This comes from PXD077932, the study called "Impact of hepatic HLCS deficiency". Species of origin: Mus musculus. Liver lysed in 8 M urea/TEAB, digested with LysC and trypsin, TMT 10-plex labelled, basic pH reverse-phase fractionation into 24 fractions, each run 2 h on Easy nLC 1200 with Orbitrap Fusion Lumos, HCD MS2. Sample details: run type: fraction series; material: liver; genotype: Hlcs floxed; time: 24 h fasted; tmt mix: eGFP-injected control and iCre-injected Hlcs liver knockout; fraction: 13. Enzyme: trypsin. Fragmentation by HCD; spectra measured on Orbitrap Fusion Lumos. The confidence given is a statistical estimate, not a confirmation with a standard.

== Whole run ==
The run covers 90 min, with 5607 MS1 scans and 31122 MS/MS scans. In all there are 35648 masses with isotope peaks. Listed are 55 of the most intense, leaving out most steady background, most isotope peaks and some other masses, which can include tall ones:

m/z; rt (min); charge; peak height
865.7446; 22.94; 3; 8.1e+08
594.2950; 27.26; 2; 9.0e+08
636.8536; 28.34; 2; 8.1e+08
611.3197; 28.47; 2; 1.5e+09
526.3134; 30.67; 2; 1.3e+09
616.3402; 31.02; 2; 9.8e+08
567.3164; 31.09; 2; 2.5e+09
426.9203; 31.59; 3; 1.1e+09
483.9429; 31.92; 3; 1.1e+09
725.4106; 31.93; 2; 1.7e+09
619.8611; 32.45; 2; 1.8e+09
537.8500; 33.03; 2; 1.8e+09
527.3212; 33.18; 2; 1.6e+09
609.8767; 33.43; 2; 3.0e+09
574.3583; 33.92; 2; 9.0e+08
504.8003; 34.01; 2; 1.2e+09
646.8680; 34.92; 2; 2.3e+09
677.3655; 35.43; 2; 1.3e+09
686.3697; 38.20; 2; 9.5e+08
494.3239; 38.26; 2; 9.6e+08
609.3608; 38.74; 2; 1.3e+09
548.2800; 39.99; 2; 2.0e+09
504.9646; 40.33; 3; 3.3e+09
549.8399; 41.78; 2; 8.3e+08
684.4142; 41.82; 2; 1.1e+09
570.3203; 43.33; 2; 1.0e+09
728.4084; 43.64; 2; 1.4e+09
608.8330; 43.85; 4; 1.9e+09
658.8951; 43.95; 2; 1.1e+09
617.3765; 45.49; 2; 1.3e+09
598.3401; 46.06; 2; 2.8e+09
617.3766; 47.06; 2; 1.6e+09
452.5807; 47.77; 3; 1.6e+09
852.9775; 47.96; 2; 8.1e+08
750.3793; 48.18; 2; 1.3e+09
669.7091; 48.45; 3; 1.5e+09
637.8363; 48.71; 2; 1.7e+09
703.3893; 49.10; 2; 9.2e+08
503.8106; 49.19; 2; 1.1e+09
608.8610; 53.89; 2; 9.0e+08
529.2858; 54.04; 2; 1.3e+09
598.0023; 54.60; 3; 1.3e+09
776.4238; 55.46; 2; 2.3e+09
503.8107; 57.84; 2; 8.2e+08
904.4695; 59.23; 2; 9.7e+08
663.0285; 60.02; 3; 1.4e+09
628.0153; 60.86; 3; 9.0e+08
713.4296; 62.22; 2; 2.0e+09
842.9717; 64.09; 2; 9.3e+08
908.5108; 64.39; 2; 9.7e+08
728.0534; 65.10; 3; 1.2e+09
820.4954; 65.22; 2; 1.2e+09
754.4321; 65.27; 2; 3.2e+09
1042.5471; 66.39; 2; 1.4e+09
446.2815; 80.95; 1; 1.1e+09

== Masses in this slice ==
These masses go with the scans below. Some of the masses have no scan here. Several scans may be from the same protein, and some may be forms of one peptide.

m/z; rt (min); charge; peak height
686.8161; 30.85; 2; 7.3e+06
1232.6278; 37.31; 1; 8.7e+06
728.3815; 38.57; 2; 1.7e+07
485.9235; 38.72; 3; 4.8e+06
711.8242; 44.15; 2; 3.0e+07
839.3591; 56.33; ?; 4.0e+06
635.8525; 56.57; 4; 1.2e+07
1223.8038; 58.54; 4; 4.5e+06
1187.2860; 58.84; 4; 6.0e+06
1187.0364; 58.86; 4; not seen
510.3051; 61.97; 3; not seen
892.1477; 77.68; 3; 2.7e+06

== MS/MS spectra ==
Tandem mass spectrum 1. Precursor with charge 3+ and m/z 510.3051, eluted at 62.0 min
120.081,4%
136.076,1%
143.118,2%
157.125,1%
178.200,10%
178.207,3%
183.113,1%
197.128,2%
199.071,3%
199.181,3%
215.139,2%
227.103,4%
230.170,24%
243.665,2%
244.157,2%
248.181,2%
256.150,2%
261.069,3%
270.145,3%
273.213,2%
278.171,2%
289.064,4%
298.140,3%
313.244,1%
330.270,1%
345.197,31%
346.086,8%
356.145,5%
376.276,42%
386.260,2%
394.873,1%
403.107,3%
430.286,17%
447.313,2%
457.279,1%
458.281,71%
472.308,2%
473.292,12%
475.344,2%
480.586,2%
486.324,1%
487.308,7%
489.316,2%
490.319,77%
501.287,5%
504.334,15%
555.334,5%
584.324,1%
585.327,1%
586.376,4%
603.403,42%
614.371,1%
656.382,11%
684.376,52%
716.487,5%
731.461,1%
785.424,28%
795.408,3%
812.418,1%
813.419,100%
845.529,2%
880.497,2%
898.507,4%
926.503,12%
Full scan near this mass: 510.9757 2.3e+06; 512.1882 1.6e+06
Ions assigned: 376.276 [y1+ +K(+229.16)], 490.319 [y2+ +N], 603.403 [y3+ +L], 716.487 [y4+ +I], 845.529 [y5+ +E], 345.197 [b1+ +(+229.16)-D], 458.281 [b2+ +I], 555.334 [b3+ +P], 684.376 [b4+ +E], 813.419 [b5+ +E], 926.503 [b6+ +I], 472.308 [y2-H2O+], 473.292 [y2-NH3+], 586.376 [y3-NH3+], 795.408 [b5-H2O+], 430.286 [a2+], 656.382 [a4+], 785.424 [a5+], 898.507 [a6+], 227.103 [internal PE], 356.145 [internal PEE], 230.170 [intact tag]
Rank 1: (+229.16)-DIPEEILNK(+229.16) 0.99

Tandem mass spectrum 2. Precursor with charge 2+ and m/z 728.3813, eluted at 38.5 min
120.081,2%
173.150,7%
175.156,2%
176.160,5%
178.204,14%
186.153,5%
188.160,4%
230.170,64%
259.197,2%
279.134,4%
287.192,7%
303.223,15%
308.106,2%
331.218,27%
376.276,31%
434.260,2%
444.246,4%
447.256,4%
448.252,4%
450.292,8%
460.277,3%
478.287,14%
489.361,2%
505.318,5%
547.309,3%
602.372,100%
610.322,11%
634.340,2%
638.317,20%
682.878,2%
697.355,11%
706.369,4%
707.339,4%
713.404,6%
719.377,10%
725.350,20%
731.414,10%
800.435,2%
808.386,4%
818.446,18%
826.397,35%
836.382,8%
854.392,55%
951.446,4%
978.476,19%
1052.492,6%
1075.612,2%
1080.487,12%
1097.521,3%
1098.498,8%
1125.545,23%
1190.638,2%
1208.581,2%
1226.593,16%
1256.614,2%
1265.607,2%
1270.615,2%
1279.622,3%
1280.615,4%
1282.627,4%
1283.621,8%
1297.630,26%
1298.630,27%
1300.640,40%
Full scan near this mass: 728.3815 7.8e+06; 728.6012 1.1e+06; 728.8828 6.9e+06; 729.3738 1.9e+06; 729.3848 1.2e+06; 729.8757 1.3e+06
Ions assigned: 376.276 [y1+ +K(+229.16)], 505.318 [y2+ +E], 602.372 [y3+ +P], 731.414 [y4+ +E], 818.446 [y5+ +S], 978.476 [y6+ +C(+57.02)], 1125.545 [y7+ +F], 331.218 [b1+ +(+229.16)-T], 478.287 [b2+ +F], 638.317 [b3+ +C(+57.02)], 725.350 [b4+ +S], 854.392 [b5+ +E], 951.446 [b6+ +P], 1080.487 [b7+ +E], 713.404 [y4-H2O+], 800.435 [y5-H2O+], 460.277 [b2-H2O+], 707.339 [b4-H2O+], 836.382 [b5-H2O+], 303.223 [a1+], 450.292 [a2+], 610.322 [a3+], 697.355 [a4+], 826.397 [a5+], 1052.492 [a7+], 719.377 [precursor-H2O++], 308.106 [internal FC(+57.02)], 120.081 [imm F], 230.170 [intact tag]
Rank 1: (+229.16)-TFC(+57.02)SEPEK(+229.16) 0.99

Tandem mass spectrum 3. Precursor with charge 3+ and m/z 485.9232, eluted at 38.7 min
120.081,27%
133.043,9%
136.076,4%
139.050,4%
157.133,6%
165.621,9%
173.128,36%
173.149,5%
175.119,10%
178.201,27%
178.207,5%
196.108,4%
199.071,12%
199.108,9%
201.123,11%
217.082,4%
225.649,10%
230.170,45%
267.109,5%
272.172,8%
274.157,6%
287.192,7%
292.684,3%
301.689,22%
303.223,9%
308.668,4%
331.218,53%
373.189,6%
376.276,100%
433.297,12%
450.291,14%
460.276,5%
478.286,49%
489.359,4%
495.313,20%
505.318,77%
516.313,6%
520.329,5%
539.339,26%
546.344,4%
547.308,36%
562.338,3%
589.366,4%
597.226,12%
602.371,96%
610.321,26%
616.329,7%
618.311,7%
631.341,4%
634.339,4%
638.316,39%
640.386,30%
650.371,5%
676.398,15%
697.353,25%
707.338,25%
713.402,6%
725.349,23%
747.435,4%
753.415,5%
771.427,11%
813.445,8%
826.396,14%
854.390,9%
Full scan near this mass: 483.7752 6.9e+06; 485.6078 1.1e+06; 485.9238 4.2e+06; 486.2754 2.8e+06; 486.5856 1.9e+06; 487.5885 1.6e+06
The same neutral mass as scan 2, at another charge and at about the same time. The peaks in common include scan 2's b1+, b2+, b3+, b4+, b5+, y1+, y2+ and y3+.
Ions assigned: 376.276 [y1+ +K(+229.16)], 505.318 [y2+ +E], 602.371 [y3+ +P], 301.689 [y3++], 331.218 [b1+ +(+229.16)-T], 478.286 [b2+ +F], 638.316 [b3+ +C(+57.02)], 725.349 [b4+ +S], 854.390 [b5+ +E], 292.684 [y3-H2O++], 713.402 [y4-H2O+], 460.276 [b2-H2O+], 707.338 [b4-H2O+], 303.223 [a1+], 450.291 [a2+], 610.321 [a3+], 697.353 [a4+], 826.396 [a5+], 199.071 [internal SE-H2O], 217.082 [internal SE], 120.081 [imm F], 133.043 [imm C(cam)], 230.170 [intact tag]
Rank 1: (+229.16)-TFC(+57.02)SEPEK(+229.16) 0.99

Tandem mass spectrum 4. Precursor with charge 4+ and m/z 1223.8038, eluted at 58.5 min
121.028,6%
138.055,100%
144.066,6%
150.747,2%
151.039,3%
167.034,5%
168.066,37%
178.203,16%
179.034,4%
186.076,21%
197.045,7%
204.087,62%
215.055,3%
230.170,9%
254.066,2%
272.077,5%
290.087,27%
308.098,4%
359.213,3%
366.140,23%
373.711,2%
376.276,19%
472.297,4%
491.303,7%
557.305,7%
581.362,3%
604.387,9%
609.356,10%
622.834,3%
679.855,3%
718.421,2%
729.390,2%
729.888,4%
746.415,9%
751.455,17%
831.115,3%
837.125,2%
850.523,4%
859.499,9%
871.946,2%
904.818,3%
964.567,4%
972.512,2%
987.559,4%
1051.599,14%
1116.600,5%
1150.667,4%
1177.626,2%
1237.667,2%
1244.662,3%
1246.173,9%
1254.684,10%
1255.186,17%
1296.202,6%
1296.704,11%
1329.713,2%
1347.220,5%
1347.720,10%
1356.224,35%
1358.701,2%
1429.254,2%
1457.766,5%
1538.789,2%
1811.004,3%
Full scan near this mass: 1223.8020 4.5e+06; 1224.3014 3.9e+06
Ions assigned: 376.276 [y1+ +K(+229.16)], 491.303 [y2+ +D], 604.387 [y3+ +L], 751.455 [y4+ +F], 850.523 [y5+ +V], 964.567 [y6+ +N], 1051.599 [y7+ +S], 1150.667 [y8+ +V], 359.213 [b1+ +(+229.16)-E], 472.297 [b2+ +L], 609.356 [b3+ +H], 746.415 [b4+ +H], 373.711 [b4++], 859.499 [b5+ +L], 987.559 [b6+ +Q], 1116.600 [b7+ +E], 1244.662 [b8+ +Q], 622.834 [b8++], 1358.701 [b9+ +N], 679.855 [b9++], 1457.766 [b10+ +V], 729.390 [b10++], 581.362 [a3+], 718.421 [a4+], 138.055 [HexNAc fragment], 144.066 [HexNAc fragment], 168.066 [HexNAc-2H2O], 186.076 [HexNAc-H2O], 204.087 [HexNAc], 290.087 [NeuGc-H2O], 308.098 [NeuGc], 366.140 [HexHexNAc], 1254.684 [Y0++], 1356.224 [Y1++], 1429.254 [Y1+Fuc++], 1538.789 [Y3++], 230.170 [intact tag], 729.888 [b10++ isotope], 1255.186 [Y0++ isotope]
Rank 1: (+229.16)-ELHHLQEQN(+2382.82)VSNVFLDK(+229.16) isolated at M+1 0.90

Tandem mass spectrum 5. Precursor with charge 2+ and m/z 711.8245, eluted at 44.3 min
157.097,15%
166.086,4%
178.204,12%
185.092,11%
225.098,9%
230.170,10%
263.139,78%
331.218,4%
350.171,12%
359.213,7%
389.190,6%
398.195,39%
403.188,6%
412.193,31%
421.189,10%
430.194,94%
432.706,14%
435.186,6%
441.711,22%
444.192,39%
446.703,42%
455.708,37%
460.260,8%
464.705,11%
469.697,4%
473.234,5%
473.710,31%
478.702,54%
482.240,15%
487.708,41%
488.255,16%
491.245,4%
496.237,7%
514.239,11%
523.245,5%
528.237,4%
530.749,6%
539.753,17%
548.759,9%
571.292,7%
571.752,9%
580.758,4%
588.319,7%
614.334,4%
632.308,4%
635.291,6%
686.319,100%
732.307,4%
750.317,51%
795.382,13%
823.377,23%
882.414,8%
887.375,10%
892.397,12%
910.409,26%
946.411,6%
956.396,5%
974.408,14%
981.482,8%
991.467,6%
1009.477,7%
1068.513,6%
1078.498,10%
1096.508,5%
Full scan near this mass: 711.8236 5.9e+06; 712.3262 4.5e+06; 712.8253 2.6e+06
Ions assigned: 166.086 [y1+ +F], 263.139 [y2+ +P], 350.171 [y3+ +S], 359.213 [b1+ +(+229.16)-E], 488.255 [b2+ +E], 635.291 [b3+ +M(+15.99)], 750.317 [b4+ +D], 887.375 [b5+ +H], 444.192 [b5++], 974.408 [b6+ +S], 487.708 [b6++], 580.758 [b8++ +VS], 571.292 [b3-CH4SO+], 686.319 [b4-CH4SO+], 732.307 [b4-H2O+], 823.377 [b5-CH4SO+], 435.186 [b5-H2O++], 910.409 [b6-CH4SO+], 956.396 [b6-H2O+], 478.702 [b6-H2O++], 1009.477 [b7-CH4SO+], 528.237 [b7-H2O++], 1096.508 [b8-CH4SO+], 571.752 [b8-H2O++], 331.218 [a1+], 460.260 [a2+], 946.411 [a6+], 230.170 [intact tag]
Rank 1: (+229.16)-EEM(+15.99)DHSVSPF 0.99

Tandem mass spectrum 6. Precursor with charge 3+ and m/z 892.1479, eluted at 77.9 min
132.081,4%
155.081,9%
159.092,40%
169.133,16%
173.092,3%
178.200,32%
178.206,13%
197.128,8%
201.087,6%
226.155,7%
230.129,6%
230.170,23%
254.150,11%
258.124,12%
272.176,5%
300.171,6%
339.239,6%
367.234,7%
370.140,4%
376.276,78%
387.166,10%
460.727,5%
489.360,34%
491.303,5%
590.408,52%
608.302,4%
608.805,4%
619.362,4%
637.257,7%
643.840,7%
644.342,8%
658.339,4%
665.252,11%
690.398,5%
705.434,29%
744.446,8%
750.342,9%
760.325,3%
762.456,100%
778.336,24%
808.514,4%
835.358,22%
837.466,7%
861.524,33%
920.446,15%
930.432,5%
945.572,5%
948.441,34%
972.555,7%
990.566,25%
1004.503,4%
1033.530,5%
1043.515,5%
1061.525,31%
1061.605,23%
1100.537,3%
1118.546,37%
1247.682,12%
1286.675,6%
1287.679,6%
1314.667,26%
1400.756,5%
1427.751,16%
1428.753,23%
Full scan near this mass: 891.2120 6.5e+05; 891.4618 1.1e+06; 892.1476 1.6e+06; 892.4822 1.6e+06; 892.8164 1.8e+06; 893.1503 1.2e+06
Ions assigned: 376.276 [y1+ +K(+229.16)], 489.360 [y2+ +I], 590.408 [y3+ +T], 705.434 [y4+ +D], 762.456 [y5+ +G], 861.524 [y6+ +V], 990.566 [y7+ +E], 1061.605 [y8+ +A], 1247.682 [y9+ +W], 155.081 [b2+ +GP], 665.252 [b6+], 778.336 [b7+ +L], 835.358 [b8+ +G], 948.441 [b9+ +I], 1061.525 [b10+ +L], 1118.546 [b11+ +G], 608.302 [b12++ +P], 1314.667 [b13+ +V], 1427.751 [b14+ +I], 744.446 [y5-H2O+], 972.555 [y7-H2O+], 760.325 [b7-H2O+], 930.432 [b9-H2O+], 1043.515 [b10-H2O+], 1100.537 [b11-H2O+], 637.257 [a6+], 750.342 [a7+], 920.446 [a9+], 1033.530 [a10+], 1286.675 [a13+], 169.133 [internal PV-CO], 173.092 [internal AE-CO], 197.128 [internal PV], 201.087 [internal AE], 230.129 [internal WA-CO], 254.150 [internal GPV], 258.124 [internal WA], 272.176 [internal IW-CO], 300.171 [internal IW], 367.234 [internal LGPV], 387.166 [internal WAE], 159.092 [imm W], 230.170 [intact tag], 608.805 [b12++ isotope], 1287.679 [a13+ isotope], 1428.753 [b14+ isotope]
Rank 1: GPDEEHLGILGPVIWAEVGDTIK(+229.16) 0.99

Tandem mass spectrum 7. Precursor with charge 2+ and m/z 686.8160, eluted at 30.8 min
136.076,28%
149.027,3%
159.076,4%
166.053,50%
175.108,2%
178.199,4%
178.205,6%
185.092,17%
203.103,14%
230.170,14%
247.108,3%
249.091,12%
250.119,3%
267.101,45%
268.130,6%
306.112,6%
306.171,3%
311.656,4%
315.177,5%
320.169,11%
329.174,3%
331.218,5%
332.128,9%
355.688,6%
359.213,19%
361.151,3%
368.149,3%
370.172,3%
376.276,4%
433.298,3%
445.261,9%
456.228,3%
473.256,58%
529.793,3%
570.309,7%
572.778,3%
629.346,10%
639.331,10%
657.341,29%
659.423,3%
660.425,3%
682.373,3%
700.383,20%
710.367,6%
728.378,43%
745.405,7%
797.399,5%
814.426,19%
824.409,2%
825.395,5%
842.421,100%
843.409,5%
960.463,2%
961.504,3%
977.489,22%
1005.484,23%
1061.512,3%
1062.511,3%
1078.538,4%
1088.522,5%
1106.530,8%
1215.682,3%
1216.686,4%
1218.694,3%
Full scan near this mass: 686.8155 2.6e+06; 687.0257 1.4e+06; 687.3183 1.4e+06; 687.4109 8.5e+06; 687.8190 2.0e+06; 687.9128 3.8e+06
Ions assigned: 166.053 [y1+ +M(+15.99)], 267.101 [y2+ +T], 368.149 [y3+ +T], 359.213 [b1+ +(+229.16)-E], 473.256 [b2+ +N], 570.309 [b3+ +P], 657.341 [b4+ +S], 728.378 [b5+ +A], 842.421 [b6+ +N], 1005.484 [b7+ +Y], 1106.530 [b8+ +T], 203.103 [y2-CH4SO+], 249.091 [y2-H2O+], 456.228 [b2-NH3+], 639.331 [b4-H2O+], 710.367 [b5-H2O+], 824.409 [b6-H2O+], 825.395 [b6-NH3+], 1088.522 [b8-H2O+], 331.218 [a1+], 445.261 [a2+], 629.346 [a4+], 700.383 [a5+], 814.426 [a6+], 977.489 [a7+], 1078.538 [a8+], 159.076 [internal SA], 185.092 [internal PS], 370.172 [internal NPSA], 136.076 [imm Y], 230.170 [intact tag]
Rank 1: (+229.16)-ENPSANYTTM(+15.99) 0.99

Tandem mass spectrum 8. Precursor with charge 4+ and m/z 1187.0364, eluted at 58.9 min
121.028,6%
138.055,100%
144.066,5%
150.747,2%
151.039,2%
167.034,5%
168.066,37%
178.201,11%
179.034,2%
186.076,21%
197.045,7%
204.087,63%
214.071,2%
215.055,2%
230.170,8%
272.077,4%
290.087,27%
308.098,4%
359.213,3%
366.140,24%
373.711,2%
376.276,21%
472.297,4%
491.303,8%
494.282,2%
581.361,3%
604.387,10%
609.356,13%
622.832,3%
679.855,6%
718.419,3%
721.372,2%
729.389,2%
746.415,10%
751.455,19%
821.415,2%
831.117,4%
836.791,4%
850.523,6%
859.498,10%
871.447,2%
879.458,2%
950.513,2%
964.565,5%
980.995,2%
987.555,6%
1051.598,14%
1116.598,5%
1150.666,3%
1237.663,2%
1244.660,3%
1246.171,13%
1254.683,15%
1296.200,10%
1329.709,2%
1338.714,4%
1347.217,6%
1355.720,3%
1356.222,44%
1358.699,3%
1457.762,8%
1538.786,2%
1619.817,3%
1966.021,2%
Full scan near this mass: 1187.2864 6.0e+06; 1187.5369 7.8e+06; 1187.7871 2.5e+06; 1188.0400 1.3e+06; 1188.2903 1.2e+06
Ions assigned: 376.276 [y1+ +K(+229.16)], 491.303 [y2+ +D], 604.387 [y3+ +L], 751.455 [y4+ +F], 850.523 [y5+ +V], 964.565 [y6+ +N], 1051.598 [y7+ +S], 1150.666 [y8+ +V], 950.513 [y14++], 359.213 [b1+ +(+229.16)-E], 472.297 [b2+ +L], 609.356 [b3+ +H], 746.415 [b4+ +H], 373.711 [b4++], 859.498 [b5+ +L], 987.555 [b6+ +Q], 494.282 [b6++], 1116.598 [b7+ +E], 1244.660 [b8+ +Q], 622.832 [b8++], 1358.699 [b9+ +N], 679.855 [b9++], 1457.762 [b10+ +V], 729.389 [b10++], 879.458 [b13++ +SNV], 821.415 [b12-NH3++], 581.361 [a3+], 718.419 [a4+], 138.055 [HexNAc fragment], 144.066 [HexNAc fragment], 168.066 [HexNAc-2H2O], 186.076 [HexNAc-H2O], 204.087 [HexNAc], 290.087 [NeuGc-H2O], 308.098 [NeuGc], 366.140 [HexHexNAc], 836.791 [Y0+++], 1254.683 [Y0++], 1356.222 [Y1++], 1538.786 [Y3++], 1619.817 [Y4++], 230.170 [intact tag]
Rank 1: (+229.16)-ELHHLQEQN(+2236.76)VSNVFLDK(+229.16) 0.90

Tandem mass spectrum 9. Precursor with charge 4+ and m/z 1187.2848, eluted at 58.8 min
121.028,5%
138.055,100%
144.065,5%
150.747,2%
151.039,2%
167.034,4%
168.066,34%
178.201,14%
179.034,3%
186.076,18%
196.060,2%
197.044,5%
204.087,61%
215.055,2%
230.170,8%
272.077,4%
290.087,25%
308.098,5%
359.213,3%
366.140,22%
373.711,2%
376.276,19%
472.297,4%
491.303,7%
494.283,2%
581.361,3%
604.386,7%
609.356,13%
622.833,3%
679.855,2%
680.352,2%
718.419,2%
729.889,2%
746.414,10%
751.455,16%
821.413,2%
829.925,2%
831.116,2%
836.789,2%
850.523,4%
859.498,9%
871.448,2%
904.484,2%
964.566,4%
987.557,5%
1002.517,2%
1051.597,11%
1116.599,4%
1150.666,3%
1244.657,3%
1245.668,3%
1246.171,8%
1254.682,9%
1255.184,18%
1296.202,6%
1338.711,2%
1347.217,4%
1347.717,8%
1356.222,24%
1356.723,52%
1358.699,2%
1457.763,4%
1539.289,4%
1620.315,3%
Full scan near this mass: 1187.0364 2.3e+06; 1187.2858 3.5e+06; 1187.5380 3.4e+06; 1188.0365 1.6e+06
Ions assigned: 376.276 [y1+ +K(+229.16)], 491.303 [y2+ +D], 604.386 [y3+ +L], 751.455 [y4+ +F], 850.523 [y5+ +V], 964.566 [y6+ +N], 1051.597 [y7+ +S], 1150.666 [y8+ +V], 359.213 [b1+ +(+229.16)-E], 472.297 [b2+ +L], 609.356 [b3+ +H], 746.414 [b4+ +H], 373.711 [b4++], 859.498 [b5+ +L], 987.557 [b6+ +Q], 494.283 [b6++], 1116.599 [b7+ +E], 1244.657 [b8+ +Q], 622.833 [b8++], 1358.699 [b9+ +N], 679.855 [b9++], 1457.763 [b10+ +V], 829.925 [b12++ +SN], 821.413 [b12-NH3++], 581.361 [a3+], 718.419 [a4+], 138.055 [HexNAc fragment], 144.065 [HexNAc fragment], 168.066 [HexNAc-2H2O], 186.076 [HexNAc-H2O], 204.087 [HexNAc], 290.087 [NeuGc-H2O], 308.098 [NeuGc], 366.140 [HexHexNAc], 836.789 [Y0+++], 904.484 [Y1+++], 1254.682 [Y0++], 1356.222 [Y1++], 230.170 [intact tag], 680.352 [b9++ isotope], 1245.668 [b8+ isotope], 1255.184 [Y0++ isotope], 1356.723 [Y1++ isotope]
Rank 1: (+229.16)-ELHHLQEQN(+2236.76)VSNVFLDK(+229.16) isolated at M+1 0.90

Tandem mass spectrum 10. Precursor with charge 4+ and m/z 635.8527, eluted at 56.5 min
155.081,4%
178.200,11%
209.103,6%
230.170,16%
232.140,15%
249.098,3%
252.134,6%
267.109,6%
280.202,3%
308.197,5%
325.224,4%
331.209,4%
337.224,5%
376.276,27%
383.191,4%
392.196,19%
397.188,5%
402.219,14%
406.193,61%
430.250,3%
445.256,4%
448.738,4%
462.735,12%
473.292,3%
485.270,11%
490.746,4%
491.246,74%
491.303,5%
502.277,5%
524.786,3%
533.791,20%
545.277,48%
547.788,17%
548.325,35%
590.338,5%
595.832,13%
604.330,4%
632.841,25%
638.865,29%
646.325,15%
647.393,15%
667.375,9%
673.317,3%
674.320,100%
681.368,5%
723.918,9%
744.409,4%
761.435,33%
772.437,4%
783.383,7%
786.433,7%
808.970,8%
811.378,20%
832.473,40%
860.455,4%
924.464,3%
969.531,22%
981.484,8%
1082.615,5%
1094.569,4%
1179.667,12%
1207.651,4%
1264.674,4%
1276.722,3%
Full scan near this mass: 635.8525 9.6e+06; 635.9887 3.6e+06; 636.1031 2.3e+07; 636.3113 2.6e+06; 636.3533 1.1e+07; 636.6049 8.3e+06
Ions assigned: 376.276 [y1+ +K(+229.16)], 491.303 [y2+ +D], 548.325 [y3+ +G], 647.393 [y4+ +V], 761.435 [y5+ +N], 832.473 [y6+ +A], 969.531 [y7+ +H], 485.270 [y7++], 1082.615 [y8+ +I], 1179.667 [y9+ +P], 590.338 [y9++], 1276.722 [y10+ +P], 638.865 [y10++], 667.375 [y11++ +G], 445.256 [y11+++], 723.918 [y12++ +L], 808.970 [y14++ +GI], 430.250 [b2+ +(+229.16)-AE], 545.277 [b3+ +D], 674.320 [b4+ +E], 811.378 [b5+ +H], 406.193 [b5++], 924.464 [b6+ +L], 462.735 [b6++], 981.484 [b7+ +G], 491.246 [b7++], 1094.569 [b8+ +I], 547.788 [b8++], 1207.651 [b9+ +L], 604.330 [b9++], 1264.674 [b10+ +G], 632.841 [b10++], 681.368 [b11++ +P], 786.433 [b13++ +PI], 473.292 [y2-H2O+], 744.409 [y5-NH3+], 397.188 [b5-H2O++], 646.325 [a4+], 783.383 [a5+], 155.081 [internal GP], 209.103 [internal HA], 249.098 [internal EH-H2O], 252.134 [internal GPP], 267.109 [internal EH], 308.197 [internal PPI], 230.170 [intact tag]
Rank 1: (+229.16)-AEDEHLGILGPPIHANVGDK(+229.16) 0.99

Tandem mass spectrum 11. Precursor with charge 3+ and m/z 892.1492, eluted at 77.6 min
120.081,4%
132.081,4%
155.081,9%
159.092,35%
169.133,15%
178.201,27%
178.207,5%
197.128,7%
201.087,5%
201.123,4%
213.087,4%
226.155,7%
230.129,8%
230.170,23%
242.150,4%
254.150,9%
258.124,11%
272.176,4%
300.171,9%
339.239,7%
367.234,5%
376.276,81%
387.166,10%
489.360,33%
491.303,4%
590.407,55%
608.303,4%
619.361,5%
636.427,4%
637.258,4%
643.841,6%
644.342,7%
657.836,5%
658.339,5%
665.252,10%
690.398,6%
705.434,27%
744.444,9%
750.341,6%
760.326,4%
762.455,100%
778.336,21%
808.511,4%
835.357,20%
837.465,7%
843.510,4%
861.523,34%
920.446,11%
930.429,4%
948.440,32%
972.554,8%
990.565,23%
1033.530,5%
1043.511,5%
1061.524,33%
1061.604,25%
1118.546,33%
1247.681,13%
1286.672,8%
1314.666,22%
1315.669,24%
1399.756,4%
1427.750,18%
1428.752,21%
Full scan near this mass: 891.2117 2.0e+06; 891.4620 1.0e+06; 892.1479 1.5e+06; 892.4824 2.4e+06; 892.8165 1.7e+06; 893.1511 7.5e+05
The same precursor as scan 6 and at about the same time. Shared peaks include scan 6's y2+, y3+, y4+, y5+, y6+, y7+, y8+ and y9+.
Ions assigned: 376.276 [y1+ +K(+229.16)], 489.360 [y2+ +I], 590.407 [y3+ +T], 705.434 [y4+ +D], 762.455 [y5+ +G], 861.523 [y6+ +V], 990.565 [y7+ +E], 1061.604 [y8+ +A], 1247.681 [y9+ +W], 155.081 [b2+ +GP], 665.252 [b6+], 778.336 [b7+ +L], 835.357 [b8+ +G], 948.440 [b9+ +I], 1061.524 [b10+ +L], 1118.546 [b11+ +G], 608.303 [b12++ +P], 1314.666 [b13+ +V], 657.836 [b13++], 1427.750 [b14+ +I], 744.444 [y5-H2O+], 843.510 [y6-H2O+], 972.554 [y7-H2O+], 760.326 [b7-H2O+], 930.429 [b9-H2O+], 1043.511 [b10-H2O+], 637.258 [a6+], 750.341 [a7+], 920.446 [a9+], 1033.530 [a10+], 1286.672 [a13+], 1399.756 [a14+], 169.133 [internal PV-CO], 197.128 [internal PV], 201.087 [internal AE], 213.087 [internal PD], 230.129 [internal WA-CO], 254.150 [internal GPV], 258.124 [internal WA], 272.176 [internal IW-CO], 300.171 [internal IW], 367.234 [internal LGPV], 387.166 [internal WAE], 159.092 [imm W], 230.170 [intact tag], 658.339 [b13++ isotope], 1315.669 [b13+ isotope], 1428.752 [b14+ isotope]
Rank 1: GPDEEHLGILGPVIWAEVGDTIK(+229.16) 0.99

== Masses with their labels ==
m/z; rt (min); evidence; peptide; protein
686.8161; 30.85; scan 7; (+229.16)-ENPSANYTTM(+15.99); Sult1d1
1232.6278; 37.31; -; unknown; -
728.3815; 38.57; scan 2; (+229.16)-TFC(+57.02)SEPEK(+229.16); Cp
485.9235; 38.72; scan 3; (+229.16)-TFC(+57.02)SEPEK(+229.16); Cp
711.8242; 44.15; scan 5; (+229.16)-EEM(+15.99)DHSVSPF; Sult1d1
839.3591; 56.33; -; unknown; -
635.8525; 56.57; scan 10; (+229.16)-AEDEHLGILGPPIHANVGDK(+229.16); Cp
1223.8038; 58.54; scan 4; (+229.16)-ELHHLQEQN(+2382.82)VSNVFLDK(+229.16) isolated at M+1; Cp
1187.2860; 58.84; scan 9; (+229.16)-ELHHLQEQN(+2236.76)VSNVFLDK(+229.16) isolated at M+1; Cp
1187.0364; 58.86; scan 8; (+229.16)-ELHHLQEQN(+2236.76)VSNVFLDK(+229.16); Cp
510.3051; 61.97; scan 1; (+229.16)-DIPEEILNK(+229.16); Sult1d1
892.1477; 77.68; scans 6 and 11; GPDEEHLGILGPVIWAEVGDTIK(+229.16); Cp

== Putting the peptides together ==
- Scans 1, 5 and 7: 3 peptides of Sulfotransferase 1 family member D1 (Sult1d1, Q3UZZ6). These scans cover residues 214-222, 234-243 and 246-255 of its 295 residues.
- Scans 2, 3, 4, 6, 8, 9, 10 and 11: 4 peptides of Ceruloplasmin (Cp, Q61147). These scans cover residues 237-244, 439-461, 749-765 and 795-814 of its 1061 residues.